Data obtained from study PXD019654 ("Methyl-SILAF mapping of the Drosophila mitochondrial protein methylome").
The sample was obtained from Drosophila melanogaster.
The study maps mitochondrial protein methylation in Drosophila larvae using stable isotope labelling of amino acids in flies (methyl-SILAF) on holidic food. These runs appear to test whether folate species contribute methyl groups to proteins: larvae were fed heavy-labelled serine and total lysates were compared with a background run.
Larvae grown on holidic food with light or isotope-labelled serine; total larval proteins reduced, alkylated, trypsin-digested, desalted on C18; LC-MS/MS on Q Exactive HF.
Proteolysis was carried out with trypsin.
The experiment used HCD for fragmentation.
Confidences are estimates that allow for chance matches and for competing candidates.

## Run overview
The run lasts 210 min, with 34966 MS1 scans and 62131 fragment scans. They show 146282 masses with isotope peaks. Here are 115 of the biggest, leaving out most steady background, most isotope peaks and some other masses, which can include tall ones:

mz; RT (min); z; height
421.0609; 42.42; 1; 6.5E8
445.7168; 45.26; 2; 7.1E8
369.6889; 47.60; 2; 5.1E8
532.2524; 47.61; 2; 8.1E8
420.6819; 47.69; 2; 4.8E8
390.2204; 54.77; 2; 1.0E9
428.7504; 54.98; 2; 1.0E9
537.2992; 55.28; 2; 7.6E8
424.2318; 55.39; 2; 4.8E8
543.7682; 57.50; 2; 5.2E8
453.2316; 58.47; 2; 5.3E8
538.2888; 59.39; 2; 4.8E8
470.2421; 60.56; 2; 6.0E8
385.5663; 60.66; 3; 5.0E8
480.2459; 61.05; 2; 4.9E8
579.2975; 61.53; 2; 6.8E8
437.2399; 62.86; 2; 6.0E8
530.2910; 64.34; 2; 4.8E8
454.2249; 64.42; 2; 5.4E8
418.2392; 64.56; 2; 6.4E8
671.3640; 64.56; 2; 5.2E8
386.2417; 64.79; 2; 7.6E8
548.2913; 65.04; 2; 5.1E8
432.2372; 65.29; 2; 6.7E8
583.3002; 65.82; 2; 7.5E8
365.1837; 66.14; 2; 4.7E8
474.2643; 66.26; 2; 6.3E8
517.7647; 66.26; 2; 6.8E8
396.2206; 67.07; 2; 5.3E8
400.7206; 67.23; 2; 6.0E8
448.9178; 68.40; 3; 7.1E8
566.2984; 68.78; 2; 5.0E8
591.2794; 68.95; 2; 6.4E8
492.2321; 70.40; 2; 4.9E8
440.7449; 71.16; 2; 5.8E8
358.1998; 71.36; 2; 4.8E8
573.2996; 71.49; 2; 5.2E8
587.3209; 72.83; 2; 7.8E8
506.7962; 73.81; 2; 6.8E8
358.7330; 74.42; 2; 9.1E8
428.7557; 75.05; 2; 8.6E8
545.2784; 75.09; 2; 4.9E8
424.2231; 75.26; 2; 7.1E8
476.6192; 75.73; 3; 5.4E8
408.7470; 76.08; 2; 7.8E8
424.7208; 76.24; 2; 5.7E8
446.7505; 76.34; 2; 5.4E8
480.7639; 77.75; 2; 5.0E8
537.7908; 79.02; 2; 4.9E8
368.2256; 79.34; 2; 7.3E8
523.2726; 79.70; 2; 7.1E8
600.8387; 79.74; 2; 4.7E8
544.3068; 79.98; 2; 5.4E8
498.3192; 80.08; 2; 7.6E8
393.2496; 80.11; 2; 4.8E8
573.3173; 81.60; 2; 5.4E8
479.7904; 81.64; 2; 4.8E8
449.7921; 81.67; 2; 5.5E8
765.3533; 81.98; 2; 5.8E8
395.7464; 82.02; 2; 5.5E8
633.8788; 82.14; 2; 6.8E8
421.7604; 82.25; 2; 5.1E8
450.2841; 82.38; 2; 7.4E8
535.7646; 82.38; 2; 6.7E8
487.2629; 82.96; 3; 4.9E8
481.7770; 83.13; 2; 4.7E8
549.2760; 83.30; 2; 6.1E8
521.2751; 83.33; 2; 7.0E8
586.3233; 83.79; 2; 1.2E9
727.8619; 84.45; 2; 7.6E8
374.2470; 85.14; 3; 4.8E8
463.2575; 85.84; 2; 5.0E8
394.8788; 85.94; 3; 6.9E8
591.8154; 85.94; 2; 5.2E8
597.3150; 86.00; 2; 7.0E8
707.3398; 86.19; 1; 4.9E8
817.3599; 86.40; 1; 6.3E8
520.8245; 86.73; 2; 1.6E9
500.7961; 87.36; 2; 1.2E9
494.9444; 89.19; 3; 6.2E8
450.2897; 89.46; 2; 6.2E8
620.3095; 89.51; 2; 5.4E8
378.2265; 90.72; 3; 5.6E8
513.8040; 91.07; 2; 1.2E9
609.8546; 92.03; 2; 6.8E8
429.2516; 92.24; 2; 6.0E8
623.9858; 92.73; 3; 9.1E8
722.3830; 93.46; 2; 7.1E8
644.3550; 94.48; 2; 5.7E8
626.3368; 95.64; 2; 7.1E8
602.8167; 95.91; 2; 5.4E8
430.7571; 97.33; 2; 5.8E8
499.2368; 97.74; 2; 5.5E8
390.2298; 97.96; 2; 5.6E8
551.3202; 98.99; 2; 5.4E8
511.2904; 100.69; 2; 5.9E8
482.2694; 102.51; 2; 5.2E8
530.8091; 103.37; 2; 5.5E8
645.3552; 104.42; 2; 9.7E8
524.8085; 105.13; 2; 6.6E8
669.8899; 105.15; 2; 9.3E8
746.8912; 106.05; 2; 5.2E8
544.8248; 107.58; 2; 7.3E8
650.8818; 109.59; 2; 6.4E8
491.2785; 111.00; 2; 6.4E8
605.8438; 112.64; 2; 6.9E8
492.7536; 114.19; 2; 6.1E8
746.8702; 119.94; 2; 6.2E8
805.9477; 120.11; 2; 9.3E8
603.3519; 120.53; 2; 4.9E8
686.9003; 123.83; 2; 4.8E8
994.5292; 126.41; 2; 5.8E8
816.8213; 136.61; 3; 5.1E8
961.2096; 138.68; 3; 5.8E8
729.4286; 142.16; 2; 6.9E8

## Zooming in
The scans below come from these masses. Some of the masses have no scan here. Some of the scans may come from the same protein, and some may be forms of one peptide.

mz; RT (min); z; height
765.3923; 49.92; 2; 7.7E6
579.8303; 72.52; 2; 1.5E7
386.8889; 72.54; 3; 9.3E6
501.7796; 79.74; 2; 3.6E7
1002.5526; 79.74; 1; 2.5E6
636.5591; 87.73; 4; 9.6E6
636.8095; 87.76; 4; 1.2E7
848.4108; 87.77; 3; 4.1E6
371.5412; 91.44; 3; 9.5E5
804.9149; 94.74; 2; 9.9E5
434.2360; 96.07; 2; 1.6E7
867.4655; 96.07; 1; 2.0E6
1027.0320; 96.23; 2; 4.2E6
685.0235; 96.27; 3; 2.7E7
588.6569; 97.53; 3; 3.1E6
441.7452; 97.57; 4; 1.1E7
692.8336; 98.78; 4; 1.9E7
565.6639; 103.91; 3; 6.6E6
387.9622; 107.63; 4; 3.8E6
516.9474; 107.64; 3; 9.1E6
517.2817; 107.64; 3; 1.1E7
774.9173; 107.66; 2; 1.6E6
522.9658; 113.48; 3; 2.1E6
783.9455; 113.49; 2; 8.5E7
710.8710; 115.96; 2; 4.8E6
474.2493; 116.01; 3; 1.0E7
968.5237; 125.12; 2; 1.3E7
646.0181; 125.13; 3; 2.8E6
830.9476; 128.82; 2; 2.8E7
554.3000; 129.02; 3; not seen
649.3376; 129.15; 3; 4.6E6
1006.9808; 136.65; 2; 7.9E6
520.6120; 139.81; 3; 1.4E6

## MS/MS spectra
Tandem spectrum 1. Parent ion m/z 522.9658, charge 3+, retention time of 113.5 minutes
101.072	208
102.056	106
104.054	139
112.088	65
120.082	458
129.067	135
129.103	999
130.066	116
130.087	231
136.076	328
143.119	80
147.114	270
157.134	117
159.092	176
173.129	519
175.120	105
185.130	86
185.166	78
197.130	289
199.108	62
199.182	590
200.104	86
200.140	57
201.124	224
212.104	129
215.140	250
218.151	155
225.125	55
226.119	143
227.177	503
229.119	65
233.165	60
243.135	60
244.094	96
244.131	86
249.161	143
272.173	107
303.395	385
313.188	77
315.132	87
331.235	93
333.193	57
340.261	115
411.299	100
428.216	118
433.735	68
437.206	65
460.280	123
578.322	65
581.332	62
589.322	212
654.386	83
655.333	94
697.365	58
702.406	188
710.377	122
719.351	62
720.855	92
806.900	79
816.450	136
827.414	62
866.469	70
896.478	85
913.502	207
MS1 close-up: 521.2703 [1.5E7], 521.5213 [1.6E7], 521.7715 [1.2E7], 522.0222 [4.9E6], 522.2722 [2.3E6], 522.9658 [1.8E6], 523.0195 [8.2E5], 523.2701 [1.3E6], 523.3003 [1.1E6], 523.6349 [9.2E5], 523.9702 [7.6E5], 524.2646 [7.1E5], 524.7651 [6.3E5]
Assignments: 147.114: y1; 218.151: y2; 331.235: y3; 460.280: y4; 589.322: y5; 702.406: y6; 816.450: y7; 913.502: y8; 227.177: b2; 340.261: b3; 411.299: b4; 654.386: b6; 129.103: y1-H2O; 130.087: y1-NH3; 200.140: y2-H2O; 201.124: y2-NH3; 896.478: y8-NH3; 199.182: a2; 313.188: IAQ internal; 315.132: AQD internal; 428.216: IAQD internal; 101.072: immonium Q; 102.056: immonium E
Candidate: ILIAQDPNLEELAK - firm

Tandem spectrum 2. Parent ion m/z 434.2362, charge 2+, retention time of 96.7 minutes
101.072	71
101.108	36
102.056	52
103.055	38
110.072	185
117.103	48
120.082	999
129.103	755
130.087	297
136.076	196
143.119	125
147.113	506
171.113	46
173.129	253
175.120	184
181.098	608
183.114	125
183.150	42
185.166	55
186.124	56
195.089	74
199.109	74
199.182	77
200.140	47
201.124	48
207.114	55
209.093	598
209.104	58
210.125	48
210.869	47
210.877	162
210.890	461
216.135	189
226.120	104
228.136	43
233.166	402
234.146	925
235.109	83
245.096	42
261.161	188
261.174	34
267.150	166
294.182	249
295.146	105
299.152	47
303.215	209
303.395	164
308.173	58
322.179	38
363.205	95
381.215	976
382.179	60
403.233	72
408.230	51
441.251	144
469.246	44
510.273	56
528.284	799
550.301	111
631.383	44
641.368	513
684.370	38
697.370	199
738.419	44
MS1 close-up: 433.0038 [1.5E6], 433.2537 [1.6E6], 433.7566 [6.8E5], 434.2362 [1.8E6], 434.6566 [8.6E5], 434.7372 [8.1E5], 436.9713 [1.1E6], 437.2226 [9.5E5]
Assignments: 147.113: y1; 234.146: y2; 381.215: y3; 528.284: y4; 641.368: y5; 738.419: y6; 129.103: y1-H2O; 130.087: y1-NH3; 216.135: y2-H2O; 363.205: y3-H2O; 510.273: y4-H2O; 209.093: b2-H2O; 322.179: b3-H2O; 469.246: b4-H2O; 102.056: a1; 199.109: a2; 207.114: FS-CO internal; 233.166: LF-CO internal; 235.109: FS internal; 261.161: LF internal; 267.150: FF-CO internal; 295.146: FF internal; 382.179: FFS internal; 408.230: LFF internal; 101.108: immonium K; 120.082: immonium F
Candidate: EPLFFSK - firm

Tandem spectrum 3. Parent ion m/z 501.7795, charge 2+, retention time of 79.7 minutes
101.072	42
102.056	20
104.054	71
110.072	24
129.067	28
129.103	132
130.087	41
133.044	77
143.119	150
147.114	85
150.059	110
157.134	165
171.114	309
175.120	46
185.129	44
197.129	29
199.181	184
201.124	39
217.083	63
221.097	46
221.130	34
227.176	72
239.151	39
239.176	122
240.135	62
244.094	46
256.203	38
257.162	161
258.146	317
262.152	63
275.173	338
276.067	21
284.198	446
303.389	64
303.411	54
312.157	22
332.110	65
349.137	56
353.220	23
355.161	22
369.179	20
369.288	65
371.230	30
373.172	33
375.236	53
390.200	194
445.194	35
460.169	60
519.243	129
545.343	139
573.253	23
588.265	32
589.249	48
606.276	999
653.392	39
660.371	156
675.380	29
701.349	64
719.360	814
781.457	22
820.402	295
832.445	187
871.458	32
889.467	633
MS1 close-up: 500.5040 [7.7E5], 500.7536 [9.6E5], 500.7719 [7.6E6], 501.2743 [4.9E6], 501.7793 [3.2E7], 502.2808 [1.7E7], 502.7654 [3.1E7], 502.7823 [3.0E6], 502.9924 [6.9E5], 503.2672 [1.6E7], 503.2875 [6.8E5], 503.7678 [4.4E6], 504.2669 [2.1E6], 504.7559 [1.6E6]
Assignments: 147.114: y1; 275.173: y2; 390.200: y3; 519.243: y4; 606.276: y5; 719.360: y6; 832.445: y7; 889.467: y8; 171.114: b2; 284.198: b3; 129.103: y1-H2O; 130.087: y1-NH3; 257.162: y2-H2O; 258.146: y2-NH3; 373.172: y3-NH3; 588.265: y5-H2O; 589.249: y5-NH3; 701.349: y6-H2O; 871.458: y8-H2O; 143.119: a2; 256.203: a3; 199.181: LL-CO internal; 201.124: LS internal; 217.083: SE internal; 227.176: LL internal; 244.094: DQ internal; 332.110: SED internal; 371.230: GLLS internal; 445.194: LSED internal; 460.169: SEDQ internal; 101.072: immonium Q; 102.056: immonium E
Candidate: LGLLSEDQK - firm

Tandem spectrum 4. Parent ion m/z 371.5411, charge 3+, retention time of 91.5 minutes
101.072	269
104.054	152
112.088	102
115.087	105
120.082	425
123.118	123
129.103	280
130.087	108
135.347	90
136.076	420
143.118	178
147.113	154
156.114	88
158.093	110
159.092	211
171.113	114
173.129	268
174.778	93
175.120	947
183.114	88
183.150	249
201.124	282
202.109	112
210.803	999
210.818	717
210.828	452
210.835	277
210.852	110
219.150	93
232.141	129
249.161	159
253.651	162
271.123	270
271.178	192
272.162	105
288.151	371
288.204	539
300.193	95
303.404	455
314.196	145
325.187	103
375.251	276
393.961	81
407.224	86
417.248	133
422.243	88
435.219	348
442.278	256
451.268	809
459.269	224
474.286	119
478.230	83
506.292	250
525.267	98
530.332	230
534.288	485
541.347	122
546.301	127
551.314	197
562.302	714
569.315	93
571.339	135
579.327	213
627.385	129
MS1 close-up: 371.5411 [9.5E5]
Assignments: 175.120: y1; 288.204: y2; 451.268: y3; 579.327: y4; 288.151: b2; 435.219: b3; 534.288: b4; 158.093: y1-NH3; 271.178: y2-NH3; 562.302: y4-NH3; 271.123: b2-NH3; 407.224: a3; 506.292: a4; 101.072: immonium Q; 104.054: immonium M; 112.088: immonium R-NH3; 120.082: immonium F; 136.076: immonium Y
Candidate: MRFVQYLR - firm

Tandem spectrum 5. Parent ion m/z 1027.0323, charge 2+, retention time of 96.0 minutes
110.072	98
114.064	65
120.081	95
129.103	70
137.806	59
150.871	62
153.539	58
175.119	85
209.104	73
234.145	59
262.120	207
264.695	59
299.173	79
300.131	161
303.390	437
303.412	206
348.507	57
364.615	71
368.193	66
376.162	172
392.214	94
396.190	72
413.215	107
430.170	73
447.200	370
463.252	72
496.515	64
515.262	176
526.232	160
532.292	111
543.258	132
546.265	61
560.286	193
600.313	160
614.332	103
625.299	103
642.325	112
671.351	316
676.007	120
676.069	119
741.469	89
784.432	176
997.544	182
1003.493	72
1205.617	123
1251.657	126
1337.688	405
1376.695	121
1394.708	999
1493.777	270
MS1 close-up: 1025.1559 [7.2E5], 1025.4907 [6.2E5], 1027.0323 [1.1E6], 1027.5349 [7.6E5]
Assignments: 234.145: y2; 392.214: y4; 463.252: y5; 600.313: y6; 671.351: y7; 784.432: y8; 997.544: y10; 1337.688: y13; 1394.708: y14; 1493.777: y15; 262.120: b2; 376.162: b3; 447.200: b4; 560.286: b5; 129.103: y1-H2O; 1376.695: y14-H2O; 430.170: b4-NH3; 543.258: b5-NH3; 642.325: b6-NH3; 532.292: a5; 209.104: AH internal; 299.173: NAL internal; 300.131: NNA internal; 413.215: NNAL internal; 110.072: immonium H; 120.081: immonium F
Candidate: FNNALVGPQDNVIAHAASSK - firm

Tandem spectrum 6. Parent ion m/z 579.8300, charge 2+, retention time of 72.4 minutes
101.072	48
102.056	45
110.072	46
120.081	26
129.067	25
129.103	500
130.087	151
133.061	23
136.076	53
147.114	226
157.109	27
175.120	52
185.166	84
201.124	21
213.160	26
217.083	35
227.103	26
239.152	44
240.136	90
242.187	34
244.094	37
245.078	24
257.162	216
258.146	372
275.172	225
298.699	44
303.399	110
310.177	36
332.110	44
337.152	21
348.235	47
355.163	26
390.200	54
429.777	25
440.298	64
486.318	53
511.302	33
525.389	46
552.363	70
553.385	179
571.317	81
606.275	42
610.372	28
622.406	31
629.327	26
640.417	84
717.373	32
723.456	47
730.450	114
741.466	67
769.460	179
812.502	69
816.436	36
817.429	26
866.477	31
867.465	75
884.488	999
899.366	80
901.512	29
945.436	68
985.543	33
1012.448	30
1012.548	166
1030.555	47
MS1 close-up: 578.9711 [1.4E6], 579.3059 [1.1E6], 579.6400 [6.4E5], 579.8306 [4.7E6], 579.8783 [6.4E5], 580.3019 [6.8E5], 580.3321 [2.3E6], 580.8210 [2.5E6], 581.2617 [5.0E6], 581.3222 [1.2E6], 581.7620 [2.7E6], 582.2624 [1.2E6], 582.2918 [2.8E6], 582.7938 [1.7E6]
Compared with scan 3, this peptide measures about 156.10 Da heavier. Recurring here: that scan's y1, y2, y3 and y5. Shifted by that mass: scan 3's b3 to 440.298 (b4 here).
Assignments: 147.114: y1; 275.172: y2; 390.200: y3; 606.275: y5; 440.298: b4; 553.385: b5; 640.417: b6; 769.460: b7; 884.488: b8; 1012.548: b9; 129.103: y1-H2O; 130.087: y1-NH3; 257.162: y2-H2O; 258.146: y2-NH3; 622.406: b6-H2O; 866.477: b8-H2O; 867.465: b8-NH3; 525.389: a5; 741.466: a7; 571.317: parent-NH3^2+; 201.124: LS internal; 217.083: SE internal; 244.094: DQ internal; 245.078: ED internal; 332.110: SED internal; 101.072: immonium Q; 102.056: immonium E
Candidate: RLGLLSEDQK - firm

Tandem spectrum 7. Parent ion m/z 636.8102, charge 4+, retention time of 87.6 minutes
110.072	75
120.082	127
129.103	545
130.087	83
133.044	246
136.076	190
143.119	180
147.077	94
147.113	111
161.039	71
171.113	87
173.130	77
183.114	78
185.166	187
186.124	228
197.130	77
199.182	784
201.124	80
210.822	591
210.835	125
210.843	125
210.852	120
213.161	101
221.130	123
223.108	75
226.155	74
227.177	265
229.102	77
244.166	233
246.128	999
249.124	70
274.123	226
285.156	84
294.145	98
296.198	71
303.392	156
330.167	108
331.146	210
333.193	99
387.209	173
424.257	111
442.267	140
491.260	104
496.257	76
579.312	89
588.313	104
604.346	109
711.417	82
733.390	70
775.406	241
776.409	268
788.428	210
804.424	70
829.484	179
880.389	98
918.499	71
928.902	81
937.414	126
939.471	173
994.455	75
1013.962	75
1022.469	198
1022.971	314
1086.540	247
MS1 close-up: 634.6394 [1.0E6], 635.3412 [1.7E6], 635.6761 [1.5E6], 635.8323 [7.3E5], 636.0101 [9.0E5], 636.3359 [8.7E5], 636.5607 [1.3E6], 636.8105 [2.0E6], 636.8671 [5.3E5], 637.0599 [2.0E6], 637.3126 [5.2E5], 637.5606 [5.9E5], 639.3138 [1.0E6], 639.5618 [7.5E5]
Assignments: 147.113: y1; 244.166: y2; 442.267: y4; 880.389: y14^2+; 937.414: y15^2+; 1022.469: y17^2+; 227.177: b2; 387.209: b3; 129.103: y1-H2O; 130.087: y1-NH3; 226.155: y2-H2O; 424.257: y4-H2O; 928.902: y15-NH3^2+; 1013.962: y17-NH3^2+; 199.182: a2; 285.156: GLN internal; 331.146: C(cam)IG internal; 110.072: immonium H; 133.044: immonium C(cam); 136.076: immonium Y; 1022.971: y17^2+ M+1
Candidate: IIC(cam)IGLNYQDHC(cam)DEQNKPTPK at M+1 - good

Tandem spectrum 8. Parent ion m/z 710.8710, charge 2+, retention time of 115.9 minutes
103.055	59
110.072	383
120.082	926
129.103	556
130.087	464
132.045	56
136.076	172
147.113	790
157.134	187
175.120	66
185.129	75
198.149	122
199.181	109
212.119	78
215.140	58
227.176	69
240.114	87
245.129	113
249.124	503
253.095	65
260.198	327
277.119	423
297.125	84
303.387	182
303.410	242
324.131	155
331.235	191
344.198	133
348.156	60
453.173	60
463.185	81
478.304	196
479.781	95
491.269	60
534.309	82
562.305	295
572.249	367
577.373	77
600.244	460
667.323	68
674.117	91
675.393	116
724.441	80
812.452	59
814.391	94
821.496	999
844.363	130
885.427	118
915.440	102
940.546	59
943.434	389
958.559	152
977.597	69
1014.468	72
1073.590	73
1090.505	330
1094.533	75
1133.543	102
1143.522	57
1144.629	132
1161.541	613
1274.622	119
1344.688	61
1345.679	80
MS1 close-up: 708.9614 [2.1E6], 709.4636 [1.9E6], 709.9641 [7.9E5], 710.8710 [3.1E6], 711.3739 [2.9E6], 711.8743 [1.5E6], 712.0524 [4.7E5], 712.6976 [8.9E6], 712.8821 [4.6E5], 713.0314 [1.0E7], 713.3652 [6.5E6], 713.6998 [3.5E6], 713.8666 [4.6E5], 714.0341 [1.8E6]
Assignments: 147.113: y1; 260.198: y2; 331.235: y3; 478.304: y4; 577.373: y5; 724.441: y6; 821.496: y7; 958.559: y8; 479.781: y8^2+; 1073.590: y9; 1144.629: y10; 277.119: b2; 348.156: b3; 463.185: b4; 600.244: b5; 844.363: b7; 943.434: b8; 1090.505: b9; 1161.541: b10; 1274.622: b11; 129.103: y1-H2O; 130.087: y1-NH3; 1143.522: b10-H2O; 249.124: a2; 572.249: a5; 915.440: a8; 1133.543: a10; 157.134: AI-CO internal; 185.129: AI internal; 245.129: PF internal; 253.095: DH internal; 324.131: ADH internal; 344.198: PFV internal; 453.173: EADH internal; 491.269: PFVF internal; 562.305: PFVFA internal; 675.393: PFVFAI internal; 110.072: immonium H; 120.082: immonium F
Candidate: FEADHPFVFAIK - firm

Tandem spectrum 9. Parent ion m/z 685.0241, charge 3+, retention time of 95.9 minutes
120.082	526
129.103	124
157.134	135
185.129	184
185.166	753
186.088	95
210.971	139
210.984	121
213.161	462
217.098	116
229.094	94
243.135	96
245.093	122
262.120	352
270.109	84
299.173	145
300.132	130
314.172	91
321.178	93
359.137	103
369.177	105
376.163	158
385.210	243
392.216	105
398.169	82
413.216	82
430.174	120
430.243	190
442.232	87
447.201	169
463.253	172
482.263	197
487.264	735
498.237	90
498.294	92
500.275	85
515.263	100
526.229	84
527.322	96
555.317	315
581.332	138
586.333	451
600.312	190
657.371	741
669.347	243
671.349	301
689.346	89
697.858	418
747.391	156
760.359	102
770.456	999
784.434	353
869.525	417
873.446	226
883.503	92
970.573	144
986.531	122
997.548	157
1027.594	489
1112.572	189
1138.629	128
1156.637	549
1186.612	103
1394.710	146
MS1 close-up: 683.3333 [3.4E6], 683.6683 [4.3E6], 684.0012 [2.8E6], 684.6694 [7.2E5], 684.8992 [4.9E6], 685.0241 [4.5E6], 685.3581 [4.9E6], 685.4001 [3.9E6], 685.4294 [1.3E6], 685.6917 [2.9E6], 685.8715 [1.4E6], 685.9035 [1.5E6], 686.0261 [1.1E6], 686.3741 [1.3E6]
The same neutral mass as scan 5, at another charge and at about the same time. Recurring here: scan 5's b4, y4, y5, y6, y7, y8, y10 and y14.
Assignments: 321.178: y3; 392.216: y4; 463.253: y5; 600.312: y6; 671.349: y7; 784.434: y8; 883.503: y9; 997.548: y10; 1112.572: y11; 669.347: y13^2+; 1394.710: y14; 697.858: y14^2+; 747.391: y15^2+; 262.120: b2; 376.163: b3; 447.201: b4; 129.103: y1-H2O; 689.346: y14-NH3^2+; 245.093: b2-NH3; 359.137: b3-NH3; 430.174: b4-NH3; 299.173: NAL internal; 300.132: NNA internal; 398.169: GPQD internal; 413.216: NNAL internal; 442.232: DNVI internal; 120.082: immonium F
Candidate: FNNALVGPQDNVIAHAASSK - firm

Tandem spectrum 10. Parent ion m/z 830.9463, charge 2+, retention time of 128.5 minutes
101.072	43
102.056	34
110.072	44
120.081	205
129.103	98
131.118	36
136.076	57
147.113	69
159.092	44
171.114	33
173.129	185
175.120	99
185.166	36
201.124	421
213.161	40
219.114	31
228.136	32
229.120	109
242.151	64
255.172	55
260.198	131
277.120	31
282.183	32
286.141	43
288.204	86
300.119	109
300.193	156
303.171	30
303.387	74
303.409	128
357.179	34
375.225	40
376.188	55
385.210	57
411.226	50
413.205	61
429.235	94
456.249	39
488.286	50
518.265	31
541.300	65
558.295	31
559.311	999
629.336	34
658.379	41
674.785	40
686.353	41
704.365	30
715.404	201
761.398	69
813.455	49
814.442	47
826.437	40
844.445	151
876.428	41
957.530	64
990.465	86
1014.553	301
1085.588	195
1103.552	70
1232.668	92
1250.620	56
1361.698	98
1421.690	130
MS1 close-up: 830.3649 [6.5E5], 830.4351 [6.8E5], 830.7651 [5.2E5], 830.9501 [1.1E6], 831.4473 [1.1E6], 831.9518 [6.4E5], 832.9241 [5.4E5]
Assignments: 147.113: y1; 260.198: y2; 375.225: y3; 559.311: y5; 658.379: y6; 715.404: y7; 844.445: y8; 957.530: y9; 1014.553: y10; 1085.588: y11; 1232.668: y12; 1361.698: y13; 201.124: b2; 300.193: b3; 429.235: b4; 704.365: b7; 129.103: y1-H2O; 541.300: y5-H2O; 826.437: y8-H2O; 282.183: b3-H2O; 411.226: b4-H2O; 558.295: b5-H2O; 629.336: b6-H2O; 686.353: b7-H2O; 173.129: a2; 171.114: GL internal; 185.166: LV-CO internal; 213.161: LV internal; 219.114: FA internal; 229.120: VE internal; 242.151: AGL internal; 277.120: EF internal; 286.141: EGV internal; 300.119: PSD internal; 357.179: GLEG internal; 376.188: VEF internal; 413.205: PSDL internal; 102.056: immonium E; 120.081: immonium F
Candidate: SLVEFAGLEGVPSDLK - firm

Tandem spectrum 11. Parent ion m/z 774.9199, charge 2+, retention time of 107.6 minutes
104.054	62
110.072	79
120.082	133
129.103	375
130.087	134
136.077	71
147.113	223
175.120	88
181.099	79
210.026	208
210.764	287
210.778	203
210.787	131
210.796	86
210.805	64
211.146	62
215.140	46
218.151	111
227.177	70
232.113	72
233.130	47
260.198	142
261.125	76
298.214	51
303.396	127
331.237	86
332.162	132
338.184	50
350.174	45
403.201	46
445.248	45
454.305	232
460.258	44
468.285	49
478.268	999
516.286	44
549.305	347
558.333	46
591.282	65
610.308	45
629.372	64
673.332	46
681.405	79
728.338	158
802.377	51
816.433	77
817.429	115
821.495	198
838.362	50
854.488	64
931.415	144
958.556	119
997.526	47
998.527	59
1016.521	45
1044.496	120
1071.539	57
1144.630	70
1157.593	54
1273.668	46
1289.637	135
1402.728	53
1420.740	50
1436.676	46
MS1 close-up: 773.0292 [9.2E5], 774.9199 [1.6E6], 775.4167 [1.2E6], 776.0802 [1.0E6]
Compared with scan 8, the neutral mass is about 128.10 Da heavier. The peaks in common include scan 8's y1, y2, y3, y7, y8 and y10. Shifted by that mass: scan 8's b4 to 591.282 (b5 here), b5 to 728.338 (b6 here), b8 to 1071.539 (b9 here), b10 to 1289.637 (b11 here), b11 to 1402.728 (b12 here).
Assignments: 147.113: y1; 260.198: y2; 331.237: y3; 821.495: y7; 958.556: y8; 1144.630: y10; 1273.668: y11; 1420.740: y12; 591.282: b5; 728.338: b6; 1071.539: b9; 1289.637: b11; 1402.728: b12; 129.103: y1-H2O; 130.087: y1-NH3; 110.072: immonium H; 120.082: immonium F
Candidate: KFEADHPFVFAIK - firm
Likely interfering peptide: SRESAAAEELIQNQTLEPPLK/3 at m/z 775.42, with 454.305: y4; 673.332: b7; 802.377: b8; 931.415: b9; 1157.593: b11

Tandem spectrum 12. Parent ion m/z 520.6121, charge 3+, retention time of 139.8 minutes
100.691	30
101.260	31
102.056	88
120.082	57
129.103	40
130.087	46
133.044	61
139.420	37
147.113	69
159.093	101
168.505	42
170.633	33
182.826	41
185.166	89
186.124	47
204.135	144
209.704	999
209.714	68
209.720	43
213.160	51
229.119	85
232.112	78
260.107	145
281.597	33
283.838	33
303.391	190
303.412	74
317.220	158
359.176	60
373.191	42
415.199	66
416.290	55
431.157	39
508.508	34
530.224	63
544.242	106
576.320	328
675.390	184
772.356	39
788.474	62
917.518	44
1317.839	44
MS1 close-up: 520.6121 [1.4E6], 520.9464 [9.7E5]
Assignments: 147.113: y1; 204.135: y2; 317.220: y3; 416.290: y4; 576.320: y5; 675.390: y6; 788.474: y7; 917.518: y8; 229.119: b2; 415.199: b3; 544.242: b4; 772.356: b6; 129.103: y1-H2O; 130.087: y1-NH3; 186.124: y2-H2O; 359.176: VC(cam)V internal; 373.191: LVC(cam) internal; 431.157: DWE internal; 530.224: DWEV internal; 102.056: immonium E; 133.044: immonium C(cam); 159.093: immonium W
Candidate: IDWEVELVC(cam)VIGK - firm

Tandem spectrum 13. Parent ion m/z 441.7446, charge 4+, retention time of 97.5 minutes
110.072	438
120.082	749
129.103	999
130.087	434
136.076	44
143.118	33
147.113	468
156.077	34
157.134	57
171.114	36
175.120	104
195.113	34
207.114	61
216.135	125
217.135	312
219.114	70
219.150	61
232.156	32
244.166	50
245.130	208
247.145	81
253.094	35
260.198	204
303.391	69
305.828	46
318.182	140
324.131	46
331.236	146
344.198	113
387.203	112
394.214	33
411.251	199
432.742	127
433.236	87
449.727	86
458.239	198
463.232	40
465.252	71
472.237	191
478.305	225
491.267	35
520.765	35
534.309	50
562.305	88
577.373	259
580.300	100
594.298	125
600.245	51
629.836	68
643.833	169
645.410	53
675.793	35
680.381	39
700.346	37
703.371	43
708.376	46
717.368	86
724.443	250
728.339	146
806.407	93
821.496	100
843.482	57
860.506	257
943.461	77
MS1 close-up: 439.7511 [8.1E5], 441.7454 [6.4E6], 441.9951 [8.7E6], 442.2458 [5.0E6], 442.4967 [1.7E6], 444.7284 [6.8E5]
Relative to scan 11, this peptide measures about 215.12 Da heavier. Shared peaks include scan 11's y1, y2, y3 and y7. Moved by the same mass: that scan's b5 to 806.407 (b7 here), b6 to 943.461 (b8 here).
Assignments: 147.113: y1; 260.198: y2; 331.236: y3; 478.305: y4; 577.373: y5; 724.443: y6; 821.496: y7; 411.251: y7^2+; 216.135: b2; 806.407: b7; 943.461: b8; 472.237: b8^2+; 520.765: b9^2+; 594.298: b10^2+; 643.833: b11^2+; 717.368: b12^2+; 129.103: y1-H2O; 130.087: y1-NH3; 463.232: b8-H2O^2+; 217.135: PF-CO internal; 219.114: FA internal; 219.150: FV-CO internal; 245.130: PF internal; 247.145: FV internal; 253.094: DH internal; 318.182: VFA internal; 324.131: ADH internal; 344.198: PFV internal; 394.214: FVF internal; 465.252: FVFA internal; 491.267: PFVF internal; 562.305: PFVFA internal; 110.072: immonium H; 120.082: immonium F
Candidate: SKKFEADHPFVFAIK - firm

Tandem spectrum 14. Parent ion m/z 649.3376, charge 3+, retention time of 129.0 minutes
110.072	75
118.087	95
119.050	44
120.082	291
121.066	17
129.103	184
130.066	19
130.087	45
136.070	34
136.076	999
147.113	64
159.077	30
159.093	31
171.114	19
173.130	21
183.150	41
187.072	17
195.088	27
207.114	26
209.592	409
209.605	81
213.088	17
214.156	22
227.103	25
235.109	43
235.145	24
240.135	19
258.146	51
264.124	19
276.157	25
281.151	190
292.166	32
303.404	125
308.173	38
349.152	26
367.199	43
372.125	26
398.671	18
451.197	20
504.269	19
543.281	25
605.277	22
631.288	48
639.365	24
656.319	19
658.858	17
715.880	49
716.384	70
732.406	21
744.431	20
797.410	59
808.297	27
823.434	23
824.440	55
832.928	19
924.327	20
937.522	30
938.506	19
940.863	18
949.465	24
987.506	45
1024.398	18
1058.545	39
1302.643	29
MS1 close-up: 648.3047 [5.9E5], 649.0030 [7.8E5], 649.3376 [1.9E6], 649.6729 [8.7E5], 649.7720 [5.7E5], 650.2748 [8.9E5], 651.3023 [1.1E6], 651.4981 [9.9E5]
Assignments: 118.087: y1; 281.151: y2; 292.166: b2; 938.506: b8; 658.858: b12^2+; 715.880: b13^2+; 797.410: b14^2+; 832.928: b15^2+; 171.114: IG internal; 195.088: GH internal; 207.114: YA-CO internal; 235.109: YA internal; 308.173: IGH internal; 349.152: ANY internal; 110.072: immonium H; 120.082: immonium F; 136.076: immonium Y; 716.384: b13^2+ M+1
Candidate: YKDSIAFIGHIANYAYV at M+1 - good

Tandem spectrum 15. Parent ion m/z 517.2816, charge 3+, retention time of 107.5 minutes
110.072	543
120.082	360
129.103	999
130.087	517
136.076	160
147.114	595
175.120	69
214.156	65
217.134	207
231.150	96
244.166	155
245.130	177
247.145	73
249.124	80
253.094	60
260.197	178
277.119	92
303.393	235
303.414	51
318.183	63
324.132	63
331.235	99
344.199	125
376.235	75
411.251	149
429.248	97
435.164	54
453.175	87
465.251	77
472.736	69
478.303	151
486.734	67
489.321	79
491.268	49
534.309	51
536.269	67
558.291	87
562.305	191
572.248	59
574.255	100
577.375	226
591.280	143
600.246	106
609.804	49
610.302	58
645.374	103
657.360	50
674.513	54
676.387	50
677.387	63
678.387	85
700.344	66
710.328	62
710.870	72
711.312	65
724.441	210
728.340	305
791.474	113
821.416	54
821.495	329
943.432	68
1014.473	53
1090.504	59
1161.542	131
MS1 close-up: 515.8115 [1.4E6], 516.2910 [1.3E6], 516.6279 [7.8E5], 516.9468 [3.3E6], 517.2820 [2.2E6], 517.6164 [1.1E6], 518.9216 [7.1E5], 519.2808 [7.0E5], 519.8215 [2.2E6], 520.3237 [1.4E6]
Assignments: 147.114: y1; 260.197: y2; 331.235: y3; 478.303: y4; 577.375: y5; 724.441: y6; 821.495: y7; 411.251: y7^2+; 710.870: y12^2+; 591.280: b5; 728.340: b6; 486.734: b8^2+; 536.269: b9^2+; 609.804: b10^2+; 129.103: y1-H2O; 130.087: y1-NH3; 574.255: b5-NH3; 710.328: b6-H2O; 711.312: b6-NH3; 700.344: a6; 217.134: PF-CO internal; 245.130: PF internal; 247.145: FV internal; 249.124: FE-CO internal; 253.094: DH internal; 277.119: FE internal; 318.183: VFA internal; 324.132: ADH internal; 344.199: PFV internal; 453.175: EADH internal; 465.251: FVFA internal; 491.268: PFVF internal; 562.305: PFVFA internal; 110.072: immonium H; 120.082: immonium F; 610.302: b10^2+ M+1
Candidate: KFEADHPFVFAIK at M+1 - firm

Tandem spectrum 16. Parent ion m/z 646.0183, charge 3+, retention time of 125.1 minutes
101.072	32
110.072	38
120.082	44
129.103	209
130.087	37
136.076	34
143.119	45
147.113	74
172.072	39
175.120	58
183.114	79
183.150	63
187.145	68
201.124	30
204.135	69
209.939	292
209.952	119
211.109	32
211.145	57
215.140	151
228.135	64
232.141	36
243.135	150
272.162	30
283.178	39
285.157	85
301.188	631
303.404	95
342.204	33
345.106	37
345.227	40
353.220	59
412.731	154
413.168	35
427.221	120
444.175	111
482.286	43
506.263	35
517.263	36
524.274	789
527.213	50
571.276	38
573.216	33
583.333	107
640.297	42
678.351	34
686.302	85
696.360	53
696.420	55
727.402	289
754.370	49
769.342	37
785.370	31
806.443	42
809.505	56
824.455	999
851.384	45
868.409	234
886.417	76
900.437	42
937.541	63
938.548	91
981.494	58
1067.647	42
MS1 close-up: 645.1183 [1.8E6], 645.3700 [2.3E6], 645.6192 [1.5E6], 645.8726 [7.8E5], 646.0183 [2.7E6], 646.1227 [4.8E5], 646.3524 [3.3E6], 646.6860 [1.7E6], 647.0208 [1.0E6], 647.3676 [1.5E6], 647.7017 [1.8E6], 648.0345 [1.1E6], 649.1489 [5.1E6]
Assignments: 147.113: y1; 204.135: y2; 301.188: y3; 517.263: y5; 727.402: y7; 824.455: y8; 412.731: y8^2+; 937.541: y9; 243.135: b2; 342.204: b3; 571.276: b5; 686.302: b6; 785.370: b7; 886.417: b8; 129.103: y1-H2O; 130.087: y1-NH3; 283.178: y3-H2O; 806.443: y8-H2O; 868.409: b8-H2O; 981.494: b9-H2O; 215.140: a2; 183.114: VT-H2O internal; 183.150: LP-CO internal; 201.124: VT internal; 211.145: LP internal; 345.106: NDD internal; 427.221: PLTD internal; 444.175: VNDD internal; 524.274: PPLTD internal
Candidate: LEVNDDVTLLPPLTDPGK - firm

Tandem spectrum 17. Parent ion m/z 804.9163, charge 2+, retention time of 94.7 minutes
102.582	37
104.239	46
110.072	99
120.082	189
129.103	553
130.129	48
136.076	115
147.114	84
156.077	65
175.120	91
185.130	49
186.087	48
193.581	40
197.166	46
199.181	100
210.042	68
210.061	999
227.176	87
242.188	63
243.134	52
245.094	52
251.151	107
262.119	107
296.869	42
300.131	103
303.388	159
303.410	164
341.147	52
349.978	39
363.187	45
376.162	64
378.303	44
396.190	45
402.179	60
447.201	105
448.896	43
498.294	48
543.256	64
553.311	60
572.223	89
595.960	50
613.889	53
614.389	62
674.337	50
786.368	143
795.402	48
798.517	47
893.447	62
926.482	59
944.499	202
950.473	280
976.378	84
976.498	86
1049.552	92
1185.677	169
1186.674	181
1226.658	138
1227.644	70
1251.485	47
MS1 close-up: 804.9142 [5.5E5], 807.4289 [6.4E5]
Relative to scan 5, the neutral mass is about 444.23 Da lighter. Shared peaks include that scan's b2, b3 and b4. Shifted by that mass: scan 5's y6 to 156.077 (y1 here), y10 to 553.311 (y5 here), y13 to 893.447 (y8 here), y14 to 950.473 (y9 here).
Assignments: 156.077: y1; 553.311: y5; 893.447: y8; 950.473: y9; 262.119: b2; 376.162: b3; 447.201: b4; 245.094: b2-NH3; 543.256: b5-NH3; 300.131: NNA internal; 341.147: PQD internal; 110.072: immonium H; 120.082: immonium F
Candidate: FNNALVGPQDNVIAH - firm

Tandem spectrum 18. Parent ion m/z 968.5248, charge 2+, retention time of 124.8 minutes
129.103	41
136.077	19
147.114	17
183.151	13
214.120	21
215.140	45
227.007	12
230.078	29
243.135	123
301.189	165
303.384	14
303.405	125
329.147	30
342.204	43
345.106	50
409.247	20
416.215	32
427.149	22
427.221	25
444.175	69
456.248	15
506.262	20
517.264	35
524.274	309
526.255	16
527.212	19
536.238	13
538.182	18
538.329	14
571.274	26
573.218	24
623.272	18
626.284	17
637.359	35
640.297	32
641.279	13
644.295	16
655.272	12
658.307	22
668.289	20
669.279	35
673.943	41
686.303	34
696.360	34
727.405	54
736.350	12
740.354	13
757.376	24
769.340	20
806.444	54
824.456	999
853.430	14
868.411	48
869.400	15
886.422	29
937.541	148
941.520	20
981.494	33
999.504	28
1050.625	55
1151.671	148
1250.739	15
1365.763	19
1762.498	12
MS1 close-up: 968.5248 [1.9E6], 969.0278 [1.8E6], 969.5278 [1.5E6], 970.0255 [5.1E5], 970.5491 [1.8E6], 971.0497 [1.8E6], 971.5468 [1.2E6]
Same neutral mass as scan 16, in a different charge state and at about the same time. The peaks in common include that scan's b6, b8, y1, y3, y5, y7, y8 and y9.
Assignments: 147.114: y1; 301.189: y3; 416.215: y4; 517.264: y5; 727.405: y7; 824.456: y8; 937.541: y9; 1050.625: y10; 1151.671: y11; 1250.739: y12; 1365.763: y13; 243.135: b2; 342.204: b3; 456.248: b4; 571.274: b5; 686.303: b6; 886.422: b8; 999.504: b9; 129.103: y1-H2O; 806.444: y8-H2O; 668.289: b6-H2O; 669.279: b6-NH3; 868.411: b8-H2O; 869.400: b8-NH3; 981.494: b9-H2O; 215.140: a2; 658.307: a6; 214.120: VN internal; 230.078: ND internal; 329.147: VND internal; 345.106: NDD internal; 409.247: PPLT internal; 427.221: PLTD internal; 444.175: VNDD internal; 524.274: PPLTD internal
Candidate: LEVNDDVTLLPPLTDPGK - firm

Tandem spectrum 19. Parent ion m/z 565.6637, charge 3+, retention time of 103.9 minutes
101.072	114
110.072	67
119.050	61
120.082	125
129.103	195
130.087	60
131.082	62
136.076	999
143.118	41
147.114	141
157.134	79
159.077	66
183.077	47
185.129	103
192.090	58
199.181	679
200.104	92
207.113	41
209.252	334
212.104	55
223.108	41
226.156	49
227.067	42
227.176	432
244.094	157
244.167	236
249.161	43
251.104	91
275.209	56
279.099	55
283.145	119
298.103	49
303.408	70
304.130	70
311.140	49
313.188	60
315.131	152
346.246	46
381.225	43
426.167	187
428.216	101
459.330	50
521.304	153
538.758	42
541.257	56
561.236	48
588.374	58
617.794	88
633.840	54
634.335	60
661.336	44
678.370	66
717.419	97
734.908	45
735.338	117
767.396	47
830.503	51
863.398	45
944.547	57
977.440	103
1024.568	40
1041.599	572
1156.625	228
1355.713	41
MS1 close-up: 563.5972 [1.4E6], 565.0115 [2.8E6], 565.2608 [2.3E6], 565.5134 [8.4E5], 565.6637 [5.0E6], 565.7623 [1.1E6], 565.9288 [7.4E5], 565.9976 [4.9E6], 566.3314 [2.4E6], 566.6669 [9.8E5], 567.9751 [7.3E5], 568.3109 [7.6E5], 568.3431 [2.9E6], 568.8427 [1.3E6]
Relative to scan 1, this peptide measures about 128.09 Da heavier. The peaks in common include that scan's b2 and y1. Moved by the same mass: that scan's y2 to 346.246 (y3 here), y3 to 459.330 (y4 here), y4 to 588.374 (y5 here), y5 to 717.419 (y6 here), y6 to 830.503 (y7 here).
Assignments: 147.114: y1; 275.209: y2; 346.246: y3; 459.330: y4; 588.374: y5; 717.419: y6; 830.503: y7; 944.547: y8; 1041.599: y9; 521.304: y9^2+; 1156.625: y10; 1355.713: y12; 678.370: y12^2+; 734.908: y13^2+; 227.176: b2; 129.103: y1-H2O; 130.087: y1-NH3; 1024.568: y9-NH3; 633.840: y11-H2O^2+; 634.335: y11-NH3^2+; 199.181: a2; 313.188: IAQ internal; 315.131: AQD internal; 428.216: IAQD internal; 101.072: immonium Q
Candidate: ILIAQDPNLEELAKK - firm
Likely interfering peptide: YFDYLSAYSAVNQGHC(cam)HPK/4 at m/z 565.01, with 244.167: y2; 311.140: b2; 381.225: y3; 426.167: b3; 541.257: y4; 735.338: y6; 863.398: y7; 977.440: y8

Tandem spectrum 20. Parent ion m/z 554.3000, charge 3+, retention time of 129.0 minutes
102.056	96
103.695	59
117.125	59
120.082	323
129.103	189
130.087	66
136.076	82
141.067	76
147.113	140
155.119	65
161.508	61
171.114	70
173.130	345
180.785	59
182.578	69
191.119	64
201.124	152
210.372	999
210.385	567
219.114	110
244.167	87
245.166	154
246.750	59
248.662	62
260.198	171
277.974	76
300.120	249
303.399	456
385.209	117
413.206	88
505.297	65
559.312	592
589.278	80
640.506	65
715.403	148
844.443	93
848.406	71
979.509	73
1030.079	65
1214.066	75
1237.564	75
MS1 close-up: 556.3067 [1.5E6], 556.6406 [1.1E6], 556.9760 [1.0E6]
Same neutral mass as scan 10, at another charge. Shared peaks include that scan's b2, y1, y2, y5, y7 and y8.
Assignments: 147.113: y1; 260.198: y2; 559.312: y5; 715.403: y7; 844.443: y8; 201.124: b2; 129.103: y1-H2O; 130.087: y1-NH3; 173.130: a2; 300.120: PSD internal; 413.206: PSDL internal; 102.056: immonium E; 120.082: immonium F
Candidate: SLVEFAGLEGVPSDLK - good

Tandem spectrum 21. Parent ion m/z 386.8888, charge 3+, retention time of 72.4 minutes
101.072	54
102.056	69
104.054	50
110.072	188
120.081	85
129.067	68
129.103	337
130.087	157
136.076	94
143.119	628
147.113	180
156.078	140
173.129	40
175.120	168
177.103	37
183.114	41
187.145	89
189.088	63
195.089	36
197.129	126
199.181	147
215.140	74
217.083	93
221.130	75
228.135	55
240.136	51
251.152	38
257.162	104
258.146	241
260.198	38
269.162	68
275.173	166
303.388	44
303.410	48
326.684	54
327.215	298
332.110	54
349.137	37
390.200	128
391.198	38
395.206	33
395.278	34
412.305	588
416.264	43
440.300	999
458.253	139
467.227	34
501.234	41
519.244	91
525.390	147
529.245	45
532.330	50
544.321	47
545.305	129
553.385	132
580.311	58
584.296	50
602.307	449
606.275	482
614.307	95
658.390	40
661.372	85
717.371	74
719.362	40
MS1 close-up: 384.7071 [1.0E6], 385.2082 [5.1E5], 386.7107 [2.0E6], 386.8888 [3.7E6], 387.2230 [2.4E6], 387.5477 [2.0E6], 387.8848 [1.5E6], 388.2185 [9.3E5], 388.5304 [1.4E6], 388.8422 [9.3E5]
Same neutral mass as scan 6, at another charge and at about the same time. The peaks in common include scan 6's b4, b5, y1, y2, y3 and y5.
Assignments: 147.113: y1; 275.173: y2; 390.200: y3; 519.244: y4; 606.275: y5; 719.362: y6; 327.215: b3; 440.300: b4; 553.385: b5; 129.103: y1-H2O; 130.087: y1-NH3; 257.162: y2-H2O; 258.146: y2-NH3; 501.234: y4-H2O; 412.305: a4; 525.390: a5; 332.110: SED internal; 101.072: immonium Q; 102.056: immonium E
Candidate: RLGLLSEDQK - firm

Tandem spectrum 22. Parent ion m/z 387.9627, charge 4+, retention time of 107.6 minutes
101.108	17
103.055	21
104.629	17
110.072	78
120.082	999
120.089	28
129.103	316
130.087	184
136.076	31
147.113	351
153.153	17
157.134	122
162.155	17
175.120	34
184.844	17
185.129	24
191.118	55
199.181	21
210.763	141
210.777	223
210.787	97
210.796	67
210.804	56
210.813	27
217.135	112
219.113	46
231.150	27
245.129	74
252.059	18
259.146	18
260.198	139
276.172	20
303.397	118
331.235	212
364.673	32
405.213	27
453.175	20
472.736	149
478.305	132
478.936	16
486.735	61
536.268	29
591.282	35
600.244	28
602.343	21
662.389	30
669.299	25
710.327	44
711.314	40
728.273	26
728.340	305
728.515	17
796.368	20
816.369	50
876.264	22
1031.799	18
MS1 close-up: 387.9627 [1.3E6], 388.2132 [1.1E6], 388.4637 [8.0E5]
Same neutral mass as scan 11, in a different charge state and at about the same time. Recurring here: scan 11's b5, b6, y1, y2 and y3.
Assignments: 147.113: y1; 260.198: y2; 331.235: y3; 478.305: y4; 276.172: b2; 405.213: b3; 591.282: b5; 728.340: b6; 364.673: b6^2+; 486.735: b8^2+; 536.268: b9^2+; 129.103: y1-H2O; 130.087: y1-NH3; 259.146: b2-NH3; 710.327: b6-H2O; 711.314: b6-NH3; 101.108: a1; 157.134: AI-CO internal; 185.129: AI internal; 191.118: FA-CO internal; 217.135: PF-CO internal; 219.113: FA internal; 245.129: PF internal; 453.175: EADH internal; 110.072: immonium H; 120.082: immonium F
Candidate: KFEADHPFVFAIK - firm

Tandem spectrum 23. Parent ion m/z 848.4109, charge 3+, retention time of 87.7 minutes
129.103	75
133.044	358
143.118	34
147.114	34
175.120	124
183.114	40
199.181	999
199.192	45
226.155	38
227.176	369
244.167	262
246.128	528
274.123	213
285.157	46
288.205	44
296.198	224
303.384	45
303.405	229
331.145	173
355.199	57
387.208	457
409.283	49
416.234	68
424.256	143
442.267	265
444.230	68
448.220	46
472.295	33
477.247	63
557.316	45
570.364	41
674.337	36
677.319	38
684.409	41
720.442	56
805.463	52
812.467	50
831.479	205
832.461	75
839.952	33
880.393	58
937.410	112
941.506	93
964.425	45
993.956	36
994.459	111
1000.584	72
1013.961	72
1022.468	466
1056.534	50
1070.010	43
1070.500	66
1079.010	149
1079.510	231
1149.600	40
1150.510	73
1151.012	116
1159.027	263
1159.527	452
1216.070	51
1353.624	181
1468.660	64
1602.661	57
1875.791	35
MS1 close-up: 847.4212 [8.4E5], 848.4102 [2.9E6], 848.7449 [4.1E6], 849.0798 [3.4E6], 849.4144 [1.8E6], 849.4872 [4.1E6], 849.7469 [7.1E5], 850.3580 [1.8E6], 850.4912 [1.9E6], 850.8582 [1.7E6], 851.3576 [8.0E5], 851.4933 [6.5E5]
Assignments: 147.114: y1; 244.167: y2; 442.267: y4; 570.364: y5; 684.409: y6; 812.467: y7; 941.506: y8; 1056.534: y9; 1353.624: y11; 677.319: y11^2+; 1468.660: y12; 880.393: y14^2+; 937.410: y15^2+; 993.956: y16^2+; 1022.468: y17^2+; 1079.010: y18^2+; 1159.027: y19^2+; 227.176: b2; 387.208: b3; 557.316: b5; 129.103: y1-H2O; 226.155: y2-H2O; 424.256: y4-H2O; 1013.961: y17-NH3^2+; 1070.010: y18-H2O^2+; 1070.500: y18-NH3^2+; 199.181: a2; 246.128: IC(cam)-CO internal; 274.123: IC(cam) internal; 285.157: GLN internal; 331.145: C(cam)IG internal; 444.230: IC(cam)IG internal; 448.220: GLNY internal; 133.044: immonium C(cam); 1079.510: y18^2+ M+1; 1159.527: y19^2+ M+1
Candidate: IIC(cam)IGLNYQDHC(cam)DEQNKPTPK - firm

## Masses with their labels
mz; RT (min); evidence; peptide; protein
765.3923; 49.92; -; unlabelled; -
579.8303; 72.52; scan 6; RLGLLSEDQK; GH23390p (Q95SI7)
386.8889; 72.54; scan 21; RLGLLSEDQK; GH23390p (Q95SI7)
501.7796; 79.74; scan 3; LGLLSEDQK; GH23390p (Q95SI7)
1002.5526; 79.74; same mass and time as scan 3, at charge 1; LGLLSEDQK; GH23390p (Q95SI7)
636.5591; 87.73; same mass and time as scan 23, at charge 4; IIC(cam)IGLNYQDHC(cam)DEQNKPTPK; GH23390p (Q95SI7)
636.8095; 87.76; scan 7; IIC(cam)IGLNYQDHC(cam)DEQNKPTPK at M+1; GH23390p (Q95SI7)
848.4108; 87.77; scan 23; IIC(cam)IGLNYQDHC(cam)DEQNKPTPK; GH23390p (Q95SI7)
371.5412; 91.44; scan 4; MRFVQYLR; GH23390p (Q95SI7)
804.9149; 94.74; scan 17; FNNALVGPQDNVIAH; GH23390p (Q95SI7)
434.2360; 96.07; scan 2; EPLFFSK; GH23390p (Q95SI7)
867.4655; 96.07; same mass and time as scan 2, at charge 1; EPLFFSK; GH23390p (Q95SI7)
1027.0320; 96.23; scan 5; FNNALVGPQDNVIAHAASSK; GH23390p (Q95SI7)
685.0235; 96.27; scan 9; FNNALVGPQDNVIAHAASSK; GH23390p (Q95SI7)
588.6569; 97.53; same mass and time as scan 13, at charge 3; SKKFEADHPFVFAIK; Spn43Ab
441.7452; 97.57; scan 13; SKKFEADHPFVFAIK; Spn43Ab
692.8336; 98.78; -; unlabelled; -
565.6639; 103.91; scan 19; ILIAQDPNLEELAKK; GH23390p (Q95SI7)
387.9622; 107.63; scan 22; KFEADHPFVFAIK; Spn43Ab
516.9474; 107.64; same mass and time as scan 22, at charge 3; KFEADHPFVFAIK; Spn43Ab
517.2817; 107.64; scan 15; KFEADHPFVFAIK at M+1; Spn43Ab
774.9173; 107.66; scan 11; KFEADHPFVFAIK; Spn43Ab
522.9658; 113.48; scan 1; ILIAQDPNLEELAK; GH23390p (Q95SI7)
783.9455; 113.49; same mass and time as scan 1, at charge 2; ILIAQDPNLEELAK; GH23390p (Q95SI7)
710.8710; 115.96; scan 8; FEADHPFVFAIK; Spn43Ab
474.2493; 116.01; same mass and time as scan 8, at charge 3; FEADHPFVFAIK; Spn43Ab
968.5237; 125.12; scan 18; LEVNDDVTLLPPLTDPGK; GH23390p (Q95SI7)
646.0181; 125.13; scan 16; LEVNDDVTLLPPLTDPGK; GH23390p (Q95SI7)
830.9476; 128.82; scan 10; SLVEFAGLEGVPSDLK; GH23390p (Q95SI7)
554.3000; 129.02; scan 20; SLVEFAGLEGVPSDLK; GH23390p (Q95SI7)
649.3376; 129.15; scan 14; YKDSIAFIGHIANYAYV at M+1; Spn43Ab
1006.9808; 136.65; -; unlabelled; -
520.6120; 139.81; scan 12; IDWEVELVC(cam)VIGK; GH23390p (Q95SI7)

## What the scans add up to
- Scans 1, 2, 3, 4, 5, 6, 7, 9, 10, 12, 16, 17, 18, 19, 20, 21 and 23: 12 peptides of GH23390p (Dmel\CG6028, Q95SI7). These scans cover residues 6-13, 20-60 and 67-145 of its 293 residues.
- Scans 8, 11, 13, 14, 15 and 22: 4 peptides of FI01422p (Spn43Ab, A1Z6V5). These scans cover residues 362-393 of its 393 residues.